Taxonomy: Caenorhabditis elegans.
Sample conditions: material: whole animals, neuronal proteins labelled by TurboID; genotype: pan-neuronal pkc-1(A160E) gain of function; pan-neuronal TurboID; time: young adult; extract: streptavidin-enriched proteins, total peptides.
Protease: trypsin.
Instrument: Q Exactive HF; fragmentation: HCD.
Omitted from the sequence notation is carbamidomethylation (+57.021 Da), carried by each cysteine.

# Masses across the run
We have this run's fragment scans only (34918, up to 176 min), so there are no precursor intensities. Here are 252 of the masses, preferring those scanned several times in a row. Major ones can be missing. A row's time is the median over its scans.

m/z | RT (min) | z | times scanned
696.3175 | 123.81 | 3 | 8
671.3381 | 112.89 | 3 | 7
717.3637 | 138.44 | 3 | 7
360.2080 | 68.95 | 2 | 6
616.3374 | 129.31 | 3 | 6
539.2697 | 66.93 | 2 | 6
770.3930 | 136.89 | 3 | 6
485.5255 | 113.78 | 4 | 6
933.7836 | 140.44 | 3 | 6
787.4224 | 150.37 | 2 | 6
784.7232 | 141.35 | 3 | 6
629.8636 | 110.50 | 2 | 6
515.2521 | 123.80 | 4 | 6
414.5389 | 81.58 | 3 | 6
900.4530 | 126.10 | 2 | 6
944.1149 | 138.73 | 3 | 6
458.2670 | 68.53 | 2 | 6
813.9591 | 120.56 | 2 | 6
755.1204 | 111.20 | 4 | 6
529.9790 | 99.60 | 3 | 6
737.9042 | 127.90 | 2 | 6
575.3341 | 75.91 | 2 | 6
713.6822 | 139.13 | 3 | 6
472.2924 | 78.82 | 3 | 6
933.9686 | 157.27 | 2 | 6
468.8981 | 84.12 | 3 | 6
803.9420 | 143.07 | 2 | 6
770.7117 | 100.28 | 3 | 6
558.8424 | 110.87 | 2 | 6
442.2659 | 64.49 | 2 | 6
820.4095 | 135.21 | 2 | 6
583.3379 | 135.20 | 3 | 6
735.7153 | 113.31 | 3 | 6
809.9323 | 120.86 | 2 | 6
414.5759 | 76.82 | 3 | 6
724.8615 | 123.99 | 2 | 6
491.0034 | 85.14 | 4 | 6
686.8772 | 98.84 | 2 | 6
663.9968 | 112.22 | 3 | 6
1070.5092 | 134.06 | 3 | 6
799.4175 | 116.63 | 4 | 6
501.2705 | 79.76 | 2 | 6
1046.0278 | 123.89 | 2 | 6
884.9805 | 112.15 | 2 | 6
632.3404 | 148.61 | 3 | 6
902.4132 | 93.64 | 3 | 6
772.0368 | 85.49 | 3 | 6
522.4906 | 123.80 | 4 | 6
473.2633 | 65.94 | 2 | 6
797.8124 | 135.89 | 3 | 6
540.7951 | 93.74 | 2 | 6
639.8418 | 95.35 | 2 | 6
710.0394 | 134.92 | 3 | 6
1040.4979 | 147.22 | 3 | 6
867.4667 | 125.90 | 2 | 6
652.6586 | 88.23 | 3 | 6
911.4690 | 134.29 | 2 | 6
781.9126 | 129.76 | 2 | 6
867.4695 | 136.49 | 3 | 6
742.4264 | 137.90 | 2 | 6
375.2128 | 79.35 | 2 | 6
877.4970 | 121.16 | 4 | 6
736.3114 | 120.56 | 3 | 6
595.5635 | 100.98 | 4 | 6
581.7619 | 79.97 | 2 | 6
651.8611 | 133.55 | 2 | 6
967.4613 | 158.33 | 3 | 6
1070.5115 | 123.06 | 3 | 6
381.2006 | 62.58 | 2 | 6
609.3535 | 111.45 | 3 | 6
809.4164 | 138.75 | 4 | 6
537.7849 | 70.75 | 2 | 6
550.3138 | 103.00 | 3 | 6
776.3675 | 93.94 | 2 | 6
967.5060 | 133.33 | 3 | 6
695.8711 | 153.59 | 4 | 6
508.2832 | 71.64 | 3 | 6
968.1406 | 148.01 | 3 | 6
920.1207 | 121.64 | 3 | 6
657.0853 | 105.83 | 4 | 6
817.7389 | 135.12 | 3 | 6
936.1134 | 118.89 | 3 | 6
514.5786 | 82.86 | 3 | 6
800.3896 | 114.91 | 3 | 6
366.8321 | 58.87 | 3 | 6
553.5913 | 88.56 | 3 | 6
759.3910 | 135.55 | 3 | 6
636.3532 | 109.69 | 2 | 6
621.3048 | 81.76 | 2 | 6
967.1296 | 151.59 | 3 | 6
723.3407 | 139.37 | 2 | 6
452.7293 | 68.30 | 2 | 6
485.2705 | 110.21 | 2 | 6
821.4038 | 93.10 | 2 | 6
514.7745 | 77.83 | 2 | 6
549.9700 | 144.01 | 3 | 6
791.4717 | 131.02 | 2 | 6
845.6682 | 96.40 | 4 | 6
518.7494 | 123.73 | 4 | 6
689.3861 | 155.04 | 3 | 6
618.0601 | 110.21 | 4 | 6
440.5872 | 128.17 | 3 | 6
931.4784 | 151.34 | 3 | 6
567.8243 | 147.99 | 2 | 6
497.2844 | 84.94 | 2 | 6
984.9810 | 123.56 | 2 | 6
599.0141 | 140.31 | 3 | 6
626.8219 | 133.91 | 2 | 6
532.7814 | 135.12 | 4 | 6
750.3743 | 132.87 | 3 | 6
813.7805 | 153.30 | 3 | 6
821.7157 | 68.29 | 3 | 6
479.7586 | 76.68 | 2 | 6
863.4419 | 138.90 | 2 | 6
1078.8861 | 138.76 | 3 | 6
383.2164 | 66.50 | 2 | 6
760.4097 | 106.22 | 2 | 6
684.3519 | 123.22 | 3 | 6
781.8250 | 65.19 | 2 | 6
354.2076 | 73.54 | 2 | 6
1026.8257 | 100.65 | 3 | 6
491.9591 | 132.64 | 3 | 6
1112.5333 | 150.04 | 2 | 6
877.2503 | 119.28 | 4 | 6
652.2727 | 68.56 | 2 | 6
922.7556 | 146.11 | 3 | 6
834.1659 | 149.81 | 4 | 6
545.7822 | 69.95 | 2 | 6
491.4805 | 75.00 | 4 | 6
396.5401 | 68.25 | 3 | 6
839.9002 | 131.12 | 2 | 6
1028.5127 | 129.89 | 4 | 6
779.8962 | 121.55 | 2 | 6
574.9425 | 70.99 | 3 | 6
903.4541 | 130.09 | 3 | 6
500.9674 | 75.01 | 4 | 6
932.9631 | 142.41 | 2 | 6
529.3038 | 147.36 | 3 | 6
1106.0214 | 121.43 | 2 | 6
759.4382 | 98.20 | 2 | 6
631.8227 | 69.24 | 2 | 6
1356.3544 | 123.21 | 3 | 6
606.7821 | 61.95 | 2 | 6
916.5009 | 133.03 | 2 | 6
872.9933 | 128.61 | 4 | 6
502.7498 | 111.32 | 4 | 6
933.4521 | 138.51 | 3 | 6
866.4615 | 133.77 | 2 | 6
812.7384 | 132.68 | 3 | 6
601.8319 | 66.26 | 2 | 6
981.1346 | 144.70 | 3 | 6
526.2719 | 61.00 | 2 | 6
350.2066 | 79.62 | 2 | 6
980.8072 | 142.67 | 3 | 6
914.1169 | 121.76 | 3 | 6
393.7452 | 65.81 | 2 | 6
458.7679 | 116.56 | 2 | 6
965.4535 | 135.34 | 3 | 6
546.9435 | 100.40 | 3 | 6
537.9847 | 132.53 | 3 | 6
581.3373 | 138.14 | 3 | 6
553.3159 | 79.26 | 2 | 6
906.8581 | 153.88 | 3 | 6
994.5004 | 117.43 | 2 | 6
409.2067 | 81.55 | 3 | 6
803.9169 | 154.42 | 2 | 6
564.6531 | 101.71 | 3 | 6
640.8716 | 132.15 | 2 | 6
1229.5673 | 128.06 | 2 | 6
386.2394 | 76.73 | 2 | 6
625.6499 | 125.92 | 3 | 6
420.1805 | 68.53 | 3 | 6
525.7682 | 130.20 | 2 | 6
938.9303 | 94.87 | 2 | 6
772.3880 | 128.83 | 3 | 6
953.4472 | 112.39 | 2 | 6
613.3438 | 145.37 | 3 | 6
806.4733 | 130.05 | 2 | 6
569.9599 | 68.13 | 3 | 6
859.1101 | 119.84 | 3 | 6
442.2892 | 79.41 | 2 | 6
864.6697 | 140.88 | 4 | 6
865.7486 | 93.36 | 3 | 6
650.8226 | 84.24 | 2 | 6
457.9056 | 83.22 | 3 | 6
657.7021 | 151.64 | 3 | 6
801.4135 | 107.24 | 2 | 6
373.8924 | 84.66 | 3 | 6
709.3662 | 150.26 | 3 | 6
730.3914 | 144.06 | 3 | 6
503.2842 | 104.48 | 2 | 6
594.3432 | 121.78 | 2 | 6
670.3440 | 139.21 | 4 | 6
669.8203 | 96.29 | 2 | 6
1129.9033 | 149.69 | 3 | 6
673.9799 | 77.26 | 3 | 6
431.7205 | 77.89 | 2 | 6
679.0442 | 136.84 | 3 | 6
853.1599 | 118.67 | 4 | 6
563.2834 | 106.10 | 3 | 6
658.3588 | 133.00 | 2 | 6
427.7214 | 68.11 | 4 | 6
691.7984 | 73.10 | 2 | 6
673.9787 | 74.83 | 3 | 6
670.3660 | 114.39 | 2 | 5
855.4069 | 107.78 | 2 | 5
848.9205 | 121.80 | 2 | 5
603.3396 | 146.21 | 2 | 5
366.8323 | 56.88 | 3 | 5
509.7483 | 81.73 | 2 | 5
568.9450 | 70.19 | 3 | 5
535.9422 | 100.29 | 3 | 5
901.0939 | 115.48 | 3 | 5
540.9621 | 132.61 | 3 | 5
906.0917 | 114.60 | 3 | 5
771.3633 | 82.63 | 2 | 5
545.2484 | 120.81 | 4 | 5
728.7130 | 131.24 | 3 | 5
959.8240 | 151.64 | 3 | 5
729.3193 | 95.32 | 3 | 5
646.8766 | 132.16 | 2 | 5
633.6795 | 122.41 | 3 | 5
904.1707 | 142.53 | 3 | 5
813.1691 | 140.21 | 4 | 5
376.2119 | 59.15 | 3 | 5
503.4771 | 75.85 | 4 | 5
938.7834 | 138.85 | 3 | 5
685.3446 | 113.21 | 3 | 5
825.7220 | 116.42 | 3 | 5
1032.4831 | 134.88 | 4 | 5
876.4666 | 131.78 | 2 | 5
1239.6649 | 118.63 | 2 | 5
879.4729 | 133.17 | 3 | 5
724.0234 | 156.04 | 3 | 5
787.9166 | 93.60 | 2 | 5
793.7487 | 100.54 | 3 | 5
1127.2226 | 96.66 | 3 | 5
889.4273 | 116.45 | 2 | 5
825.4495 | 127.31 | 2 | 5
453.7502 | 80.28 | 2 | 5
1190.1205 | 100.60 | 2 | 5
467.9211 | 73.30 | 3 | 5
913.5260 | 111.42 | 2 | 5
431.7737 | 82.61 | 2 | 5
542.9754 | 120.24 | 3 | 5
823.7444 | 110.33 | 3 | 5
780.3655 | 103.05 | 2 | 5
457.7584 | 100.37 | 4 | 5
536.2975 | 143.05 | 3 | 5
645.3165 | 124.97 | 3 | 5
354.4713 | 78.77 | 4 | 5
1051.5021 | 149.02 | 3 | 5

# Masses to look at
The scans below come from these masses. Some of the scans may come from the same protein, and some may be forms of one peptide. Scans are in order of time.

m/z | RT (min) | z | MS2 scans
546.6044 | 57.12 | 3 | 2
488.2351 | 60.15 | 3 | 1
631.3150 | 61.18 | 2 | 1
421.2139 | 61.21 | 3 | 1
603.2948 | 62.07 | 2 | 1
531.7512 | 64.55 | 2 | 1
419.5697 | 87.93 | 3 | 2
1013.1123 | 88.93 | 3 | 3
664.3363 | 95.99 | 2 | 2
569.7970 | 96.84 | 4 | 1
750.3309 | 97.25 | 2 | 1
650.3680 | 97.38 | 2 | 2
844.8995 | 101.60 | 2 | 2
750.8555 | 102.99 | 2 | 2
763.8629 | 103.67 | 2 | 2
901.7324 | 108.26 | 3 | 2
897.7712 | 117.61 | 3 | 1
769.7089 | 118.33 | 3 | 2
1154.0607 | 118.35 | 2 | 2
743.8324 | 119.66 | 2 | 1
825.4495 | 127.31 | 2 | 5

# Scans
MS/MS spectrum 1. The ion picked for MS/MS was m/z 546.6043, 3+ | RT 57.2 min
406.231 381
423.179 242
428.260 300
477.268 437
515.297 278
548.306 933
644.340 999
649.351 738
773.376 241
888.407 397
Putative IDs: {"RVTASEEDTTAASTAK": "99%"}
Source protein: Endoplasmin homolog (enpl-1, Q22235)
Identified fragments: 406.23 y4; 428.26 b4; 477.27 y5; 515.30 b5; 548.31 y6; 644.34 b6; 649.35 y7; 773.38 b7; 888.41 b8

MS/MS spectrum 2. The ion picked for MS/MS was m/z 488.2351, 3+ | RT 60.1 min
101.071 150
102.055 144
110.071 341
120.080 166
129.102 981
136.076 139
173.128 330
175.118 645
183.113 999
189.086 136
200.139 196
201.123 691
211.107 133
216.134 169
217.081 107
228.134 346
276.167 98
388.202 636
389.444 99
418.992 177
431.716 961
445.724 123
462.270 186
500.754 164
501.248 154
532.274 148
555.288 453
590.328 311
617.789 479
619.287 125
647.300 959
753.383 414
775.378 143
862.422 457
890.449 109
Putative IDs: {"EVSEQHYQSVTR": "99%"}
Source protein: Intron-binding protein aquarius (emb-4, Q9U1Q7)
Identified fragments: 101.07 imm. Q; 102.06 a1; 110.07 imm. H; 136.08 imm. Y; 175.12 y1; 201.12 a2; 211.11 b2-H2O; 276.17 y2; 445.72 y7^2; 462.27 y4; 500.75 y8-H2O^2; 501.25 y8-NH3^2; 590.33 y5; 617.79 y10^2; 753.38 y6; 890.45 y7

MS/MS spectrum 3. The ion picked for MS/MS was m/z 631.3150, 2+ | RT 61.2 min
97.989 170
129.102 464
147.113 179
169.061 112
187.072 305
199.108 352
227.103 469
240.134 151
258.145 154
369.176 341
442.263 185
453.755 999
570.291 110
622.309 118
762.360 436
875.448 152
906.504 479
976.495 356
Putative IDs: {"EGVTIDDGEKAK": "90%"}
Source protein: Endoplasmin homolog (enpl-1, Q22235)
Identified fragments: 129.10 y1-H2O; 147.11 y1; 169.06 b2-H2O; 187.07 b2; 258.15 a3; 369.18 b4-H2O; 622.31 precursor-H2O^2; 762.36 y7; 875.45 y8; 976.50 y9

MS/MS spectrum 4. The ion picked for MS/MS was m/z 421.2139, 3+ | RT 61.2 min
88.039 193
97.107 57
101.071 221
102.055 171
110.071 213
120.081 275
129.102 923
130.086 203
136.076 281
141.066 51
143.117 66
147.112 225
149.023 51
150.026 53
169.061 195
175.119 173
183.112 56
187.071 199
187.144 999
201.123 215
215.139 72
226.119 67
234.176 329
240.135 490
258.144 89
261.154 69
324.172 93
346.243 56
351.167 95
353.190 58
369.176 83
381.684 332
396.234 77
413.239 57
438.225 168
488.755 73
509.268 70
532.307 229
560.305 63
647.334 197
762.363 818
The same neutral mass as scan 3, at another charge and at about the same time. Recurring here: that scan's b2, y1 and y7.
Putative IDs: {"EGVTIDDGEKAK": "99%"}
Source protein: Endoplasmin homolog (enpl-1, Q22235)
Identified fragments: 88.04 imm. D; 102.06 a1; 129.10 y1-H2O; 130.09 y1-NH3; 147.11 y1; 169.06 b2-H2O; 187.07 b2; 201.12 y2-NH3; 258.14 a3; 324.17 y6^2; 346.24 y3; 369.18 b4-H2O; 381.68 y7^2; 438.23 y8^2; 488.76 y9^2; 532.31 y5; 647.33 y6; 762.36 y7

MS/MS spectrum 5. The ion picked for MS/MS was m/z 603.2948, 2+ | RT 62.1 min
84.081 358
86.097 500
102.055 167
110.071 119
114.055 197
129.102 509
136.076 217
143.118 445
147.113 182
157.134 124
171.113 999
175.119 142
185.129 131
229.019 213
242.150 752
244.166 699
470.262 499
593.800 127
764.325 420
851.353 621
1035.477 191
Putative IDs: {"VAALSGCSTDPK": "99%"}
Source protein: L-2-hydroxyglutarate dehydrogenase, mitochondrial (Y45G12B.3, Q9N4Z0)
Identified fragments: 84.08 imm. K-NH3; 86.10 imm. L/I; 129.10 y1-H2O; 143.12 a2; 147.11 y1; 157.13 int. AL-CO; 171.11 b2; 185.13 int. AL; 242.15 b3; 244.17 y2; 764.33 y7; 851.35 y8; 1035.48 y10

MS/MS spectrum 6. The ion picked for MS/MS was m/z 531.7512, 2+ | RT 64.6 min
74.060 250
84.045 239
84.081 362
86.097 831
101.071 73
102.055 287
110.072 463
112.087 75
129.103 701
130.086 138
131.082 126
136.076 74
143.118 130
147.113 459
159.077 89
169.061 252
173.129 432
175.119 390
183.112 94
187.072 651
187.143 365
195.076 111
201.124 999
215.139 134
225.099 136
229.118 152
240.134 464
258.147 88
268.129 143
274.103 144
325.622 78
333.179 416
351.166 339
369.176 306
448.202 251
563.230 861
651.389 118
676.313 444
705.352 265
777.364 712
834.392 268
Compared with scan 3, this peptide measures about 199.13 Da lighter. The peaks in common include scan 3's b2 and y1. Moved by the same mass: scan 3's y7 to 563.23 (y5 here), y8 to 676.31 (y6 here), y9 to 777.36 (y7 here).
Putative IDs: {"EGVTIDDGEK": "99%"}
Source protein: Endoplasmin homolog (enpl-1, Q22235)
Identified fragments: 74.06 imm. T; 84.05 imm. E-H2O; 84.08 imm. K-NH3; 86.10 imm. L/I; 102.06 a1; 129.10 y1-H2O; 130.09 y1-NH3; 147.11 y1; 159.08 a2; 169.06 b2-H2O; 173.13 int. VT-CO; 183.11 int. VT-H2O; 187.07 b2; 187.14 int. TI-CO; 201.12 int. VT; 215.14 int. TI; 229.12 int. ID; 258.15 a3; 268.13 b3-H2O; 333.18 y3; 369.18 b4-H2O; 448.20 y4; 563.23 y5; 676.31 y6; 777.36 y7

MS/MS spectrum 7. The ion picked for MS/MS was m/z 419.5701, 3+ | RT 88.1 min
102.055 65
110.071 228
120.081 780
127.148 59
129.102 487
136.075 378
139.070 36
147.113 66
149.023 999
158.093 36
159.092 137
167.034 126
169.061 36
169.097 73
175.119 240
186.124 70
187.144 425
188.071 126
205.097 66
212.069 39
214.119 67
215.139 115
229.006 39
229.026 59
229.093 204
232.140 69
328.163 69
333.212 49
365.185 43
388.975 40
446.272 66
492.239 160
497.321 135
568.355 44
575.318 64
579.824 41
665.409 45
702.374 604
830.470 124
Putative IDs: {"VNNVKPIWMR": "99%"}
Source protein: Endoplasmin homolog (enpl-1, Q22235)
Identified fragments: 158.09 y1-NH3; 159.09 imm. W; 175.12 y1; 186.12 a2; 214.12 b2; 328.16 b3; 492.24 y3; 702.37 y5; 830.47 y6

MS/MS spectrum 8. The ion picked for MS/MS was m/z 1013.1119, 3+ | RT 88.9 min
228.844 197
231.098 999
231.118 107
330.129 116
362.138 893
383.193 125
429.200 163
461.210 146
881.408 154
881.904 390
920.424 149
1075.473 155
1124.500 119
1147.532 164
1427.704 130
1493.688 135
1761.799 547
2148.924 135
Putative IDs: {"TEMVEEAVEEEPATTEDGAVEEEKEEK": "90%"}
Source protein: Endoplasmin homolog (enpl-1, Q22235)
Identified fragments: 231.10 b2; 231.12 int. MV; 330.13 int. EEA; 362.14 b3; 429.20 int. VEEA; 461.21 b4; 881.41 y16^2; 920.42 y7; 1124.50 y20^2; 1147.53 y10; 1761.80 y16; 2148.92 y19

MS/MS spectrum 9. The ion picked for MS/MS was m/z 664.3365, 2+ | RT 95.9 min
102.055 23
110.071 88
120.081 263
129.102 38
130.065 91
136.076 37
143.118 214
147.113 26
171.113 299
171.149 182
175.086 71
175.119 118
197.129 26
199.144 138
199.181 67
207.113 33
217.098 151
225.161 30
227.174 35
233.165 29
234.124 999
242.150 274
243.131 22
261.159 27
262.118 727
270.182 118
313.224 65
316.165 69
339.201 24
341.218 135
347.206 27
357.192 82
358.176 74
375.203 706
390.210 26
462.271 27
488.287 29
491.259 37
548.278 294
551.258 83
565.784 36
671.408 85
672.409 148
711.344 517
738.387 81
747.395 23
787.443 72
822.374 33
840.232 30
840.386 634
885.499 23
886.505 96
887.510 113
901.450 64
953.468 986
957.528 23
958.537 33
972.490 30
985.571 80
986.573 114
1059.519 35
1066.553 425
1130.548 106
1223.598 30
Putative IDs: {"NFIIEYGTGSAR": "99%"}
Source protein: Peptidase A1 domain-containing protein (asp-2, Q86NE0)
Identified fragments: 102.06 imm. E; 120.08 imm. F; 136.08 imm. Y; 175.12 y1; 199.18 int. II-CO; 227.17 int. II; 233.17 int. FI-CO; 234.12 a2; 261.16 int. FI; 262.12 b2; 316.17 y3-NH3; 347.21 a3; 357.19 b3-H2O; 358.18 b3-NH3; 375.20 b3; 390.21 y4; 488.29 b4; 491.26 y5; 548.28 y6; 711.34 y7; 822.37 y8-H2O; 840.39 y8; 953.47 y9; 1066.55 y10

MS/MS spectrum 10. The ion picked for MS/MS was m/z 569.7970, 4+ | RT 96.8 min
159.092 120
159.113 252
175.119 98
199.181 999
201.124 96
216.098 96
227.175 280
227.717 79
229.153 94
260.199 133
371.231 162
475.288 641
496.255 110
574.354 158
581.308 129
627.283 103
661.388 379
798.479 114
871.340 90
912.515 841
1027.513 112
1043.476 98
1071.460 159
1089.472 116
Putative IDs: {"EETREEDSIKLDGLSVSQIK": "90%"}
Source protein: Endoplasmin homolog (enpl-1, Q22235)
Identified fragments: 260.20 y2; 371.23 y3-NH3; 475.29 y4; 574.35 y5; 627.28 b5-H2O; 661.39 y6; 871.34 b7-H2O; 1071.46 b9-H2O; 1089.47 b9

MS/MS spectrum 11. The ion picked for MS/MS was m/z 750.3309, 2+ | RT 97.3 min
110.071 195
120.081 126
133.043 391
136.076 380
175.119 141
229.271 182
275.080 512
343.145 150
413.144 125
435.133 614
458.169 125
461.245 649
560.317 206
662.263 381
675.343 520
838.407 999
Putative IDs: {"[-17.0265]-QYCNIYDVGTQR": "99%"}
Source protein: Peptidase A1 domain-containing protein (asp-2, Q86NE0)
Identified fragments: 133.04 imm. C(cam); 136.08 imm. Y; 175.12 y1; 275.08 int. CN; 435.13 b3; 461.25 y4; 560.32 y5; 662.26 b5; 675.34 y6; 838.41 y7

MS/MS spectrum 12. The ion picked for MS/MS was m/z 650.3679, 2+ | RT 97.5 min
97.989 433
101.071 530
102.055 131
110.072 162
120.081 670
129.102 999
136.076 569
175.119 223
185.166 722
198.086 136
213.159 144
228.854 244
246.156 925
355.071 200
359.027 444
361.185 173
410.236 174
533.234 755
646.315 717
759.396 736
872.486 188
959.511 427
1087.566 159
Putative IDs: {"LVQSLLIGDDAR": "99%"}
Source protein: Calponin-homology (CH) domain-containing protein (cpt-2, G5ECS9)
Identified fragments: 101.07 imm. Q; 175.12 y1; 185.17 a2; 213.16 b2; 246.16 y2; 361.19 y3; 410.24 b4-H2O; 533.23 y5; 646.32 y6; 759.40 y7; 872.49 y8; 959.51 y9; 1087.57 y10

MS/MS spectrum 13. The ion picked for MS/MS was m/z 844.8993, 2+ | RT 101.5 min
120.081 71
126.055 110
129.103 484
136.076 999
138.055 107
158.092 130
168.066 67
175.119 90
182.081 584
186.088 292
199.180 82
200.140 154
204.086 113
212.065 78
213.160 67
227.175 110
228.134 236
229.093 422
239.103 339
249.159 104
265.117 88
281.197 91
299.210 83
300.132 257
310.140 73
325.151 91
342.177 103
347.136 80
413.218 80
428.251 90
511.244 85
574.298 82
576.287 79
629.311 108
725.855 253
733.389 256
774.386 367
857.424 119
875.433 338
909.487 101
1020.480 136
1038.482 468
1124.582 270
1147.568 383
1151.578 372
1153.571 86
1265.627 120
Putative IDs: {"KAVESMQTYLNNAGY": "99%"}
Source protein: Profilin-1 (pfn-1, Q9XW16)
Identified fragments: 136.08 imm. Y; 158.09 int. NA-CO; 182.08 y1; 186.09 int. NA; 200.14 b2; 228.13 int. LN; 229.09 int. NN; 239.10 y2; 265.12 int. TY; 281.20 b3-H2O; 299.21 b3; 300.13 int. NNA; 310.14 y3; 342.18 int. LNN; 347.14 int. SMQ; 413.22 int. LNNA; 428.25 b4; 511.24 b9-NH3^2; 576.29 b10^2; 725.86 b13^2; 774.39 b7; 857.42 b8-H2O; 875.43 b8; 1020.48 b9-H2O; 1038.48 b9; 1151.58 b10; 1265.63 b11

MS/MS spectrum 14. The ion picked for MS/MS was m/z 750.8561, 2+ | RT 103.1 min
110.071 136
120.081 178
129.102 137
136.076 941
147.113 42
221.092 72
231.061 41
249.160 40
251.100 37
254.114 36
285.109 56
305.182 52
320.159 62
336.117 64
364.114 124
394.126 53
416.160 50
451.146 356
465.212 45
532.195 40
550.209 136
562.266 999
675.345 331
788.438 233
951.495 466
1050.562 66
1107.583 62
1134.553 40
Putative IDs: {"DDYGVYILPCSAK": "99%"}
Source protein: Peptidase A1 domain-containing protein (asp-2, Q86NE0)
Identified fragments: 129.10 y1-H2O; 136.08 imm. Y; 147.11 y1; 221.09 int. YG; 231.06 b2; 305.18 y3; 320.16 int. YGV; 336.12 int. DYG; 394.13 b3; 416.16 int. PCSA; 451.15 b4; 465.21 y4; 550.21 b5; 562.27 y5; 675.35 y6; 788.44 y7; 951.50 y8; 1050.56 y9; 1107.58 y10

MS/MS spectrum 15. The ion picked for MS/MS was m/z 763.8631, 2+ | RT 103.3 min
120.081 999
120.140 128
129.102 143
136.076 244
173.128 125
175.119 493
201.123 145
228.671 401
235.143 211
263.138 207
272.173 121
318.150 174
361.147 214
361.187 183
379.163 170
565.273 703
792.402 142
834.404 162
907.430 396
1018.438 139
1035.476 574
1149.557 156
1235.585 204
Putative IDs: {"SGFSLQDQVGFADR": "99%"}
Source protein: Endoplasmin homolog (enpl-1, Q22235)
Identified fragments: 120.08 imm. F; 173.13 int. SL-CO; 175.12 y1; 201.12 int. SL; 361.15 b4-H2O; 361.19 y3; 379.16 b4; 565.27 y5; 792.40 y7; 907.43 y8; 1035.48 y9; 1235.59 y11

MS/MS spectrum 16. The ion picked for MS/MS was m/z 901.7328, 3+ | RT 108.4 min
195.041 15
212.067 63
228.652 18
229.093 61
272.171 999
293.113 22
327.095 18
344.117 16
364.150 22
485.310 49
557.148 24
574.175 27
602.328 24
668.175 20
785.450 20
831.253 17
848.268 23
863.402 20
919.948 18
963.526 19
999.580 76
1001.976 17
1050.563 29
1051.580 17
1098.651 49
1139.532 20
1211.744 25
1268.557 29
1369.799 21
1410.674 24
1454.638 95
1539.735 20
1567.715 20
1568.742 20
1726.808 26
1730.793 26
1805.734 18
Putative IDs: {"NNDDDQYIWESDSASFTISKDPR": "99%"}
Source protein: Endoplasmin homolog (enpl-1, Q22235)
Identified fragments: 212.07 b2-NH3; 229.09 b2; 272.17 y2; 327.10 b3-NH3; 344.12 b3; 557.15 b5-NH3; 574.18 b5; 602.33 y5; 848.27 b7-NH3; 863.40 y15^2; 919.95 y16^2; 963.53 y8; 1050.56 y9; 1410.67 y13; 1539.74 y14
Further peaks fit a co-eluting peptide: YEAAGTLVTLSNVPAAVK [z=2] - 293.11 b2; 364.15 b3; 485.31 y5; 785.45 y8; 999.58 y10; 1098.65 y11; 1211.74 y12; 1369.80 y14

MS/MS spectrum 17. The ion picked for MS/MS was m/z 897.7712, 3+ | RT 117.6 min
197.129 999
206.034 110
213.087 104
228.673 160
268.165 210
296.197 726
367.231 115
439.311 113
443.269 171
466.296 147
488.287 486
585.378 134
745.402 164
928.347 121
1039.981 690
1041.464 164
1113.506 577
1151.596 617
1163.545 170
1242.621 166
Putative IDs: {"GLPVVFPDEVEENDPTHAGTPMLAR": "90%"}
Source protein: Dystroglycan 1 (dgn-1, Q22629)
Identified fragments: 197.13 int. PV; 213.09 int. PD; 268.17 b3; 296.20 int. PVV; 367.23 b4; 466.30 b5; 745.40 y7; 1039.98 y19^2; 1113.51 y20^2; 1151.60 y11

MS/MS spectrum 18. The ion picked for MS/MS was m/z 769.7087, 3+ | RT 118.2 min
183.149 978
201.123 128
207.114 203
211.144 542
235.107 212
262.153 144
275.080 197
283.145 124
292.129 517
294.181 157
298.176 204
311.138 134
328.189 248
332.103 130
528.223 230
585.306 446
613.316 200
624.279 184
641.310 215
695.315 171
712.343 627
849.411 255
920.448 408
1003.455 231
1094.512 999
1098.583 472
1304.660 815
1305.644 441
Putative IDs: {"NCGPVIAYQPLSSATYYQFK": "99%"}
Source protein: Peptidase A1 domain-containing protein (asp-2, Q86NE0)
Identified fragments: 183.15 int. PL-CO; 201.12 int. LS; 207.11 int. AY-CO; 211.14 int. PL; 235.11 int. AY; 275.08 b2; 292.13 int. YQ; 294.18 y2; 298.18 int. PLS; 332.10 b3; 528.22 b5; 585.31 y4; 613.32 a6; 624.28 b6-NH3; 641.31 b6; 695.32 b7-NH3; 712.34 b7; 849.41 y6; 920.45 y7; 1003.46 b9; 1094.51 y9; 1304.66 y11

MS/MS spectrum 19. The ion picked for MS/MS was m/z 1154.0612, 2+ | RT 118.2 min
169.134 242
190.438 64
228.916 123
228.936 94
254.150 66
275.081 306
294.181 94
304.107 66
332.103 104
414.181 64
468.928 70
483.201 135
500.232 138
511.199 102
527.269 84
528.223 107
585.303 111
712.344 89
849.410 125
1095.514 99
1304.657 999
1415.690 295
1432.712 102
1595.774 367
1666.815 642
Same neutral mass as scan 18, at another charge and at about the same time. Shared peaks include that scan's b2, b3, b5, b7, y2, y4, y6 and y11.
Putative IDs: {"NCGPVIAYQPLSSATYYQFK": "99%"}
Source protein: Peptidase A1 domain-containing protein (asp-2, Q86NE0)
Identified fragments: 254.15 int. GPV; 275.08 b2; 294.18 y2; 304.11 a3; 332.10 b3; 414.18 int. CGPV; 500.23 a5; 511.20 b5-NH3; 528.22 b5; 585.30 y4; 712.34 b7; 849.41 y6; 1304.66 y11; 1415.69 y12-NH3; 1432.71 y12; 1595.77 y13; 1666.82 y14

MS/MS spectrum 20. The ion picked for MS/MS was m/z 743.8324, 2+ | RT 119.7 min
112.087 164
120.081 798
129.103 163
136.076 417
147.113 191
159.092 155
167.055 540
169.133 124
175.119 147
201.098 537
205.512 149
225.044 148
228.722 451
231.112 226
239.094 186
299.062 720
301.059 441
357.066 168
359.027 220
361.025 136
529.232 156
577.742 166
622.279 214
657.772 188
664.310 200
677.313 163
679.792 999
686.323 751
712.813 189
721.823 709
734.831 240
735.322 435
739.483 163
Putative IDs: unknown

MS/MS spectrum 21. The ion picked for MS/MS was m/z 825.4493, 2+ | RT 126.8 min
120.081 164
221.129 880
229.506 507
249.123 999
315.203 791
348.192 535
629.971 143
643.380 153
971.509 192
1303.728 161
Putative IDs: {"TFVALFNDVTQVPAK": "90%"}
Source protein: Profilin-1 (pfn-1, Q9XW16)
Identified fragments: 120.08 imm. F; 221.13 a2; 249.12 b2; 315.20 y3; 348.19 b3; 643.38 y6; 971.51 y9

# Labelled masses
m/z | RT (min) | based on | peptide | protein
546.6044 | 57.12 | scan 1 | RVTASEEDTTAASTAK | enpl-1
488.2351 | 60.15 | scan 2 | EVSEQHYQSVTR | emb-4
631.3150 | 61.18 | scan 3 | EGVTIDDGEKAK | enpl-1
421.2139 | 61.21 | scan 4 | EGVTIDDGEKAK | enpl-1
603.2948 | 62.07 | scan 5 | VAALSGCSTDPK | Y45G12B.3
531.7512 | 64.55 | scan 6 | EGVTIDDGEK | enpl-1
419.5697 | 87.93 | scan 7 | VNNVKPIWMR | enpl-1
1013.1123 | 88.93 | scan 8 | TEMVEEAVEEEPATTEDGAVEEEKEEK | enpl-1
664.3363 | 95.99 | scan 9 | NFIIEYGTGSAR | asp-2
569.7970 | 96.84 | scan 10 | EETREEDSIKLDGLSVSQIK | enpl-1
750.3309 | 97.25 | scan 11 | [-17.0265]-QYCNIYDVGTQR | asp-2
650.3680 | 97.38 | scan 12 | LVQSLLIGDDAR | cpt-2
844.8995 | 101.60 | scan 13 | KAVESMQTYLNNAGY | pfn-1
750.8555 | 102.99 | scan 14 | DDYGVYILPCSAK | asp-2
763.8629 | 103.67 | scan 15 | SGFSLQDQVGFADR | enpl-1
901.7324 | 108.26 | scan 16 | NNDDDQYIWESDSASFTISKDPR | enpl-1
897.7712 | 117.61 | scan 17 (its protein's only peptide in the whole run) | GLPVVFPDEVEENDPTHAGTPMLAR | dgn-1 (rests on one peptide)
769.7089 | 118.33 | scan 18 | NCGPVIAYQPLSSATYYQFK | asp-2
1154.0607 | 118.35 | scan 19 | NCGPVIAYQPLSSATYYQFK | asp-2
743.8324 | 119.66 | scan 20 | unassigned | -
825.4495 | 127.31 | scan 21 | TFVALFNDVTQVPAK | pfn-1

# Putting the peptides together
- Scans 1, 3, 4, 6, 7, 8, 10, 15 and 16: 8 peptides of Endoplasmin homolog (enpl-1, Q22235). These scans cover residues 36-55, 203-225, 274-300, 315-324, 571-582, 677-692 and 702-715 of its 760 residues.
- Scans 9, 11, 14, 18 and 19: 4 peptides of Peptidase A1 domain-containing protein (asp-2, Q86NE0). These scans cover residues 163-174, 275-294, 340-352 and 408-419 of its 429 residues.
- Scans 13 and 21: 2 peptides of Profilin-1 (pfn-1, Q9XW16). These scans cover residues 50-64 and 118-132 of its 132 residues.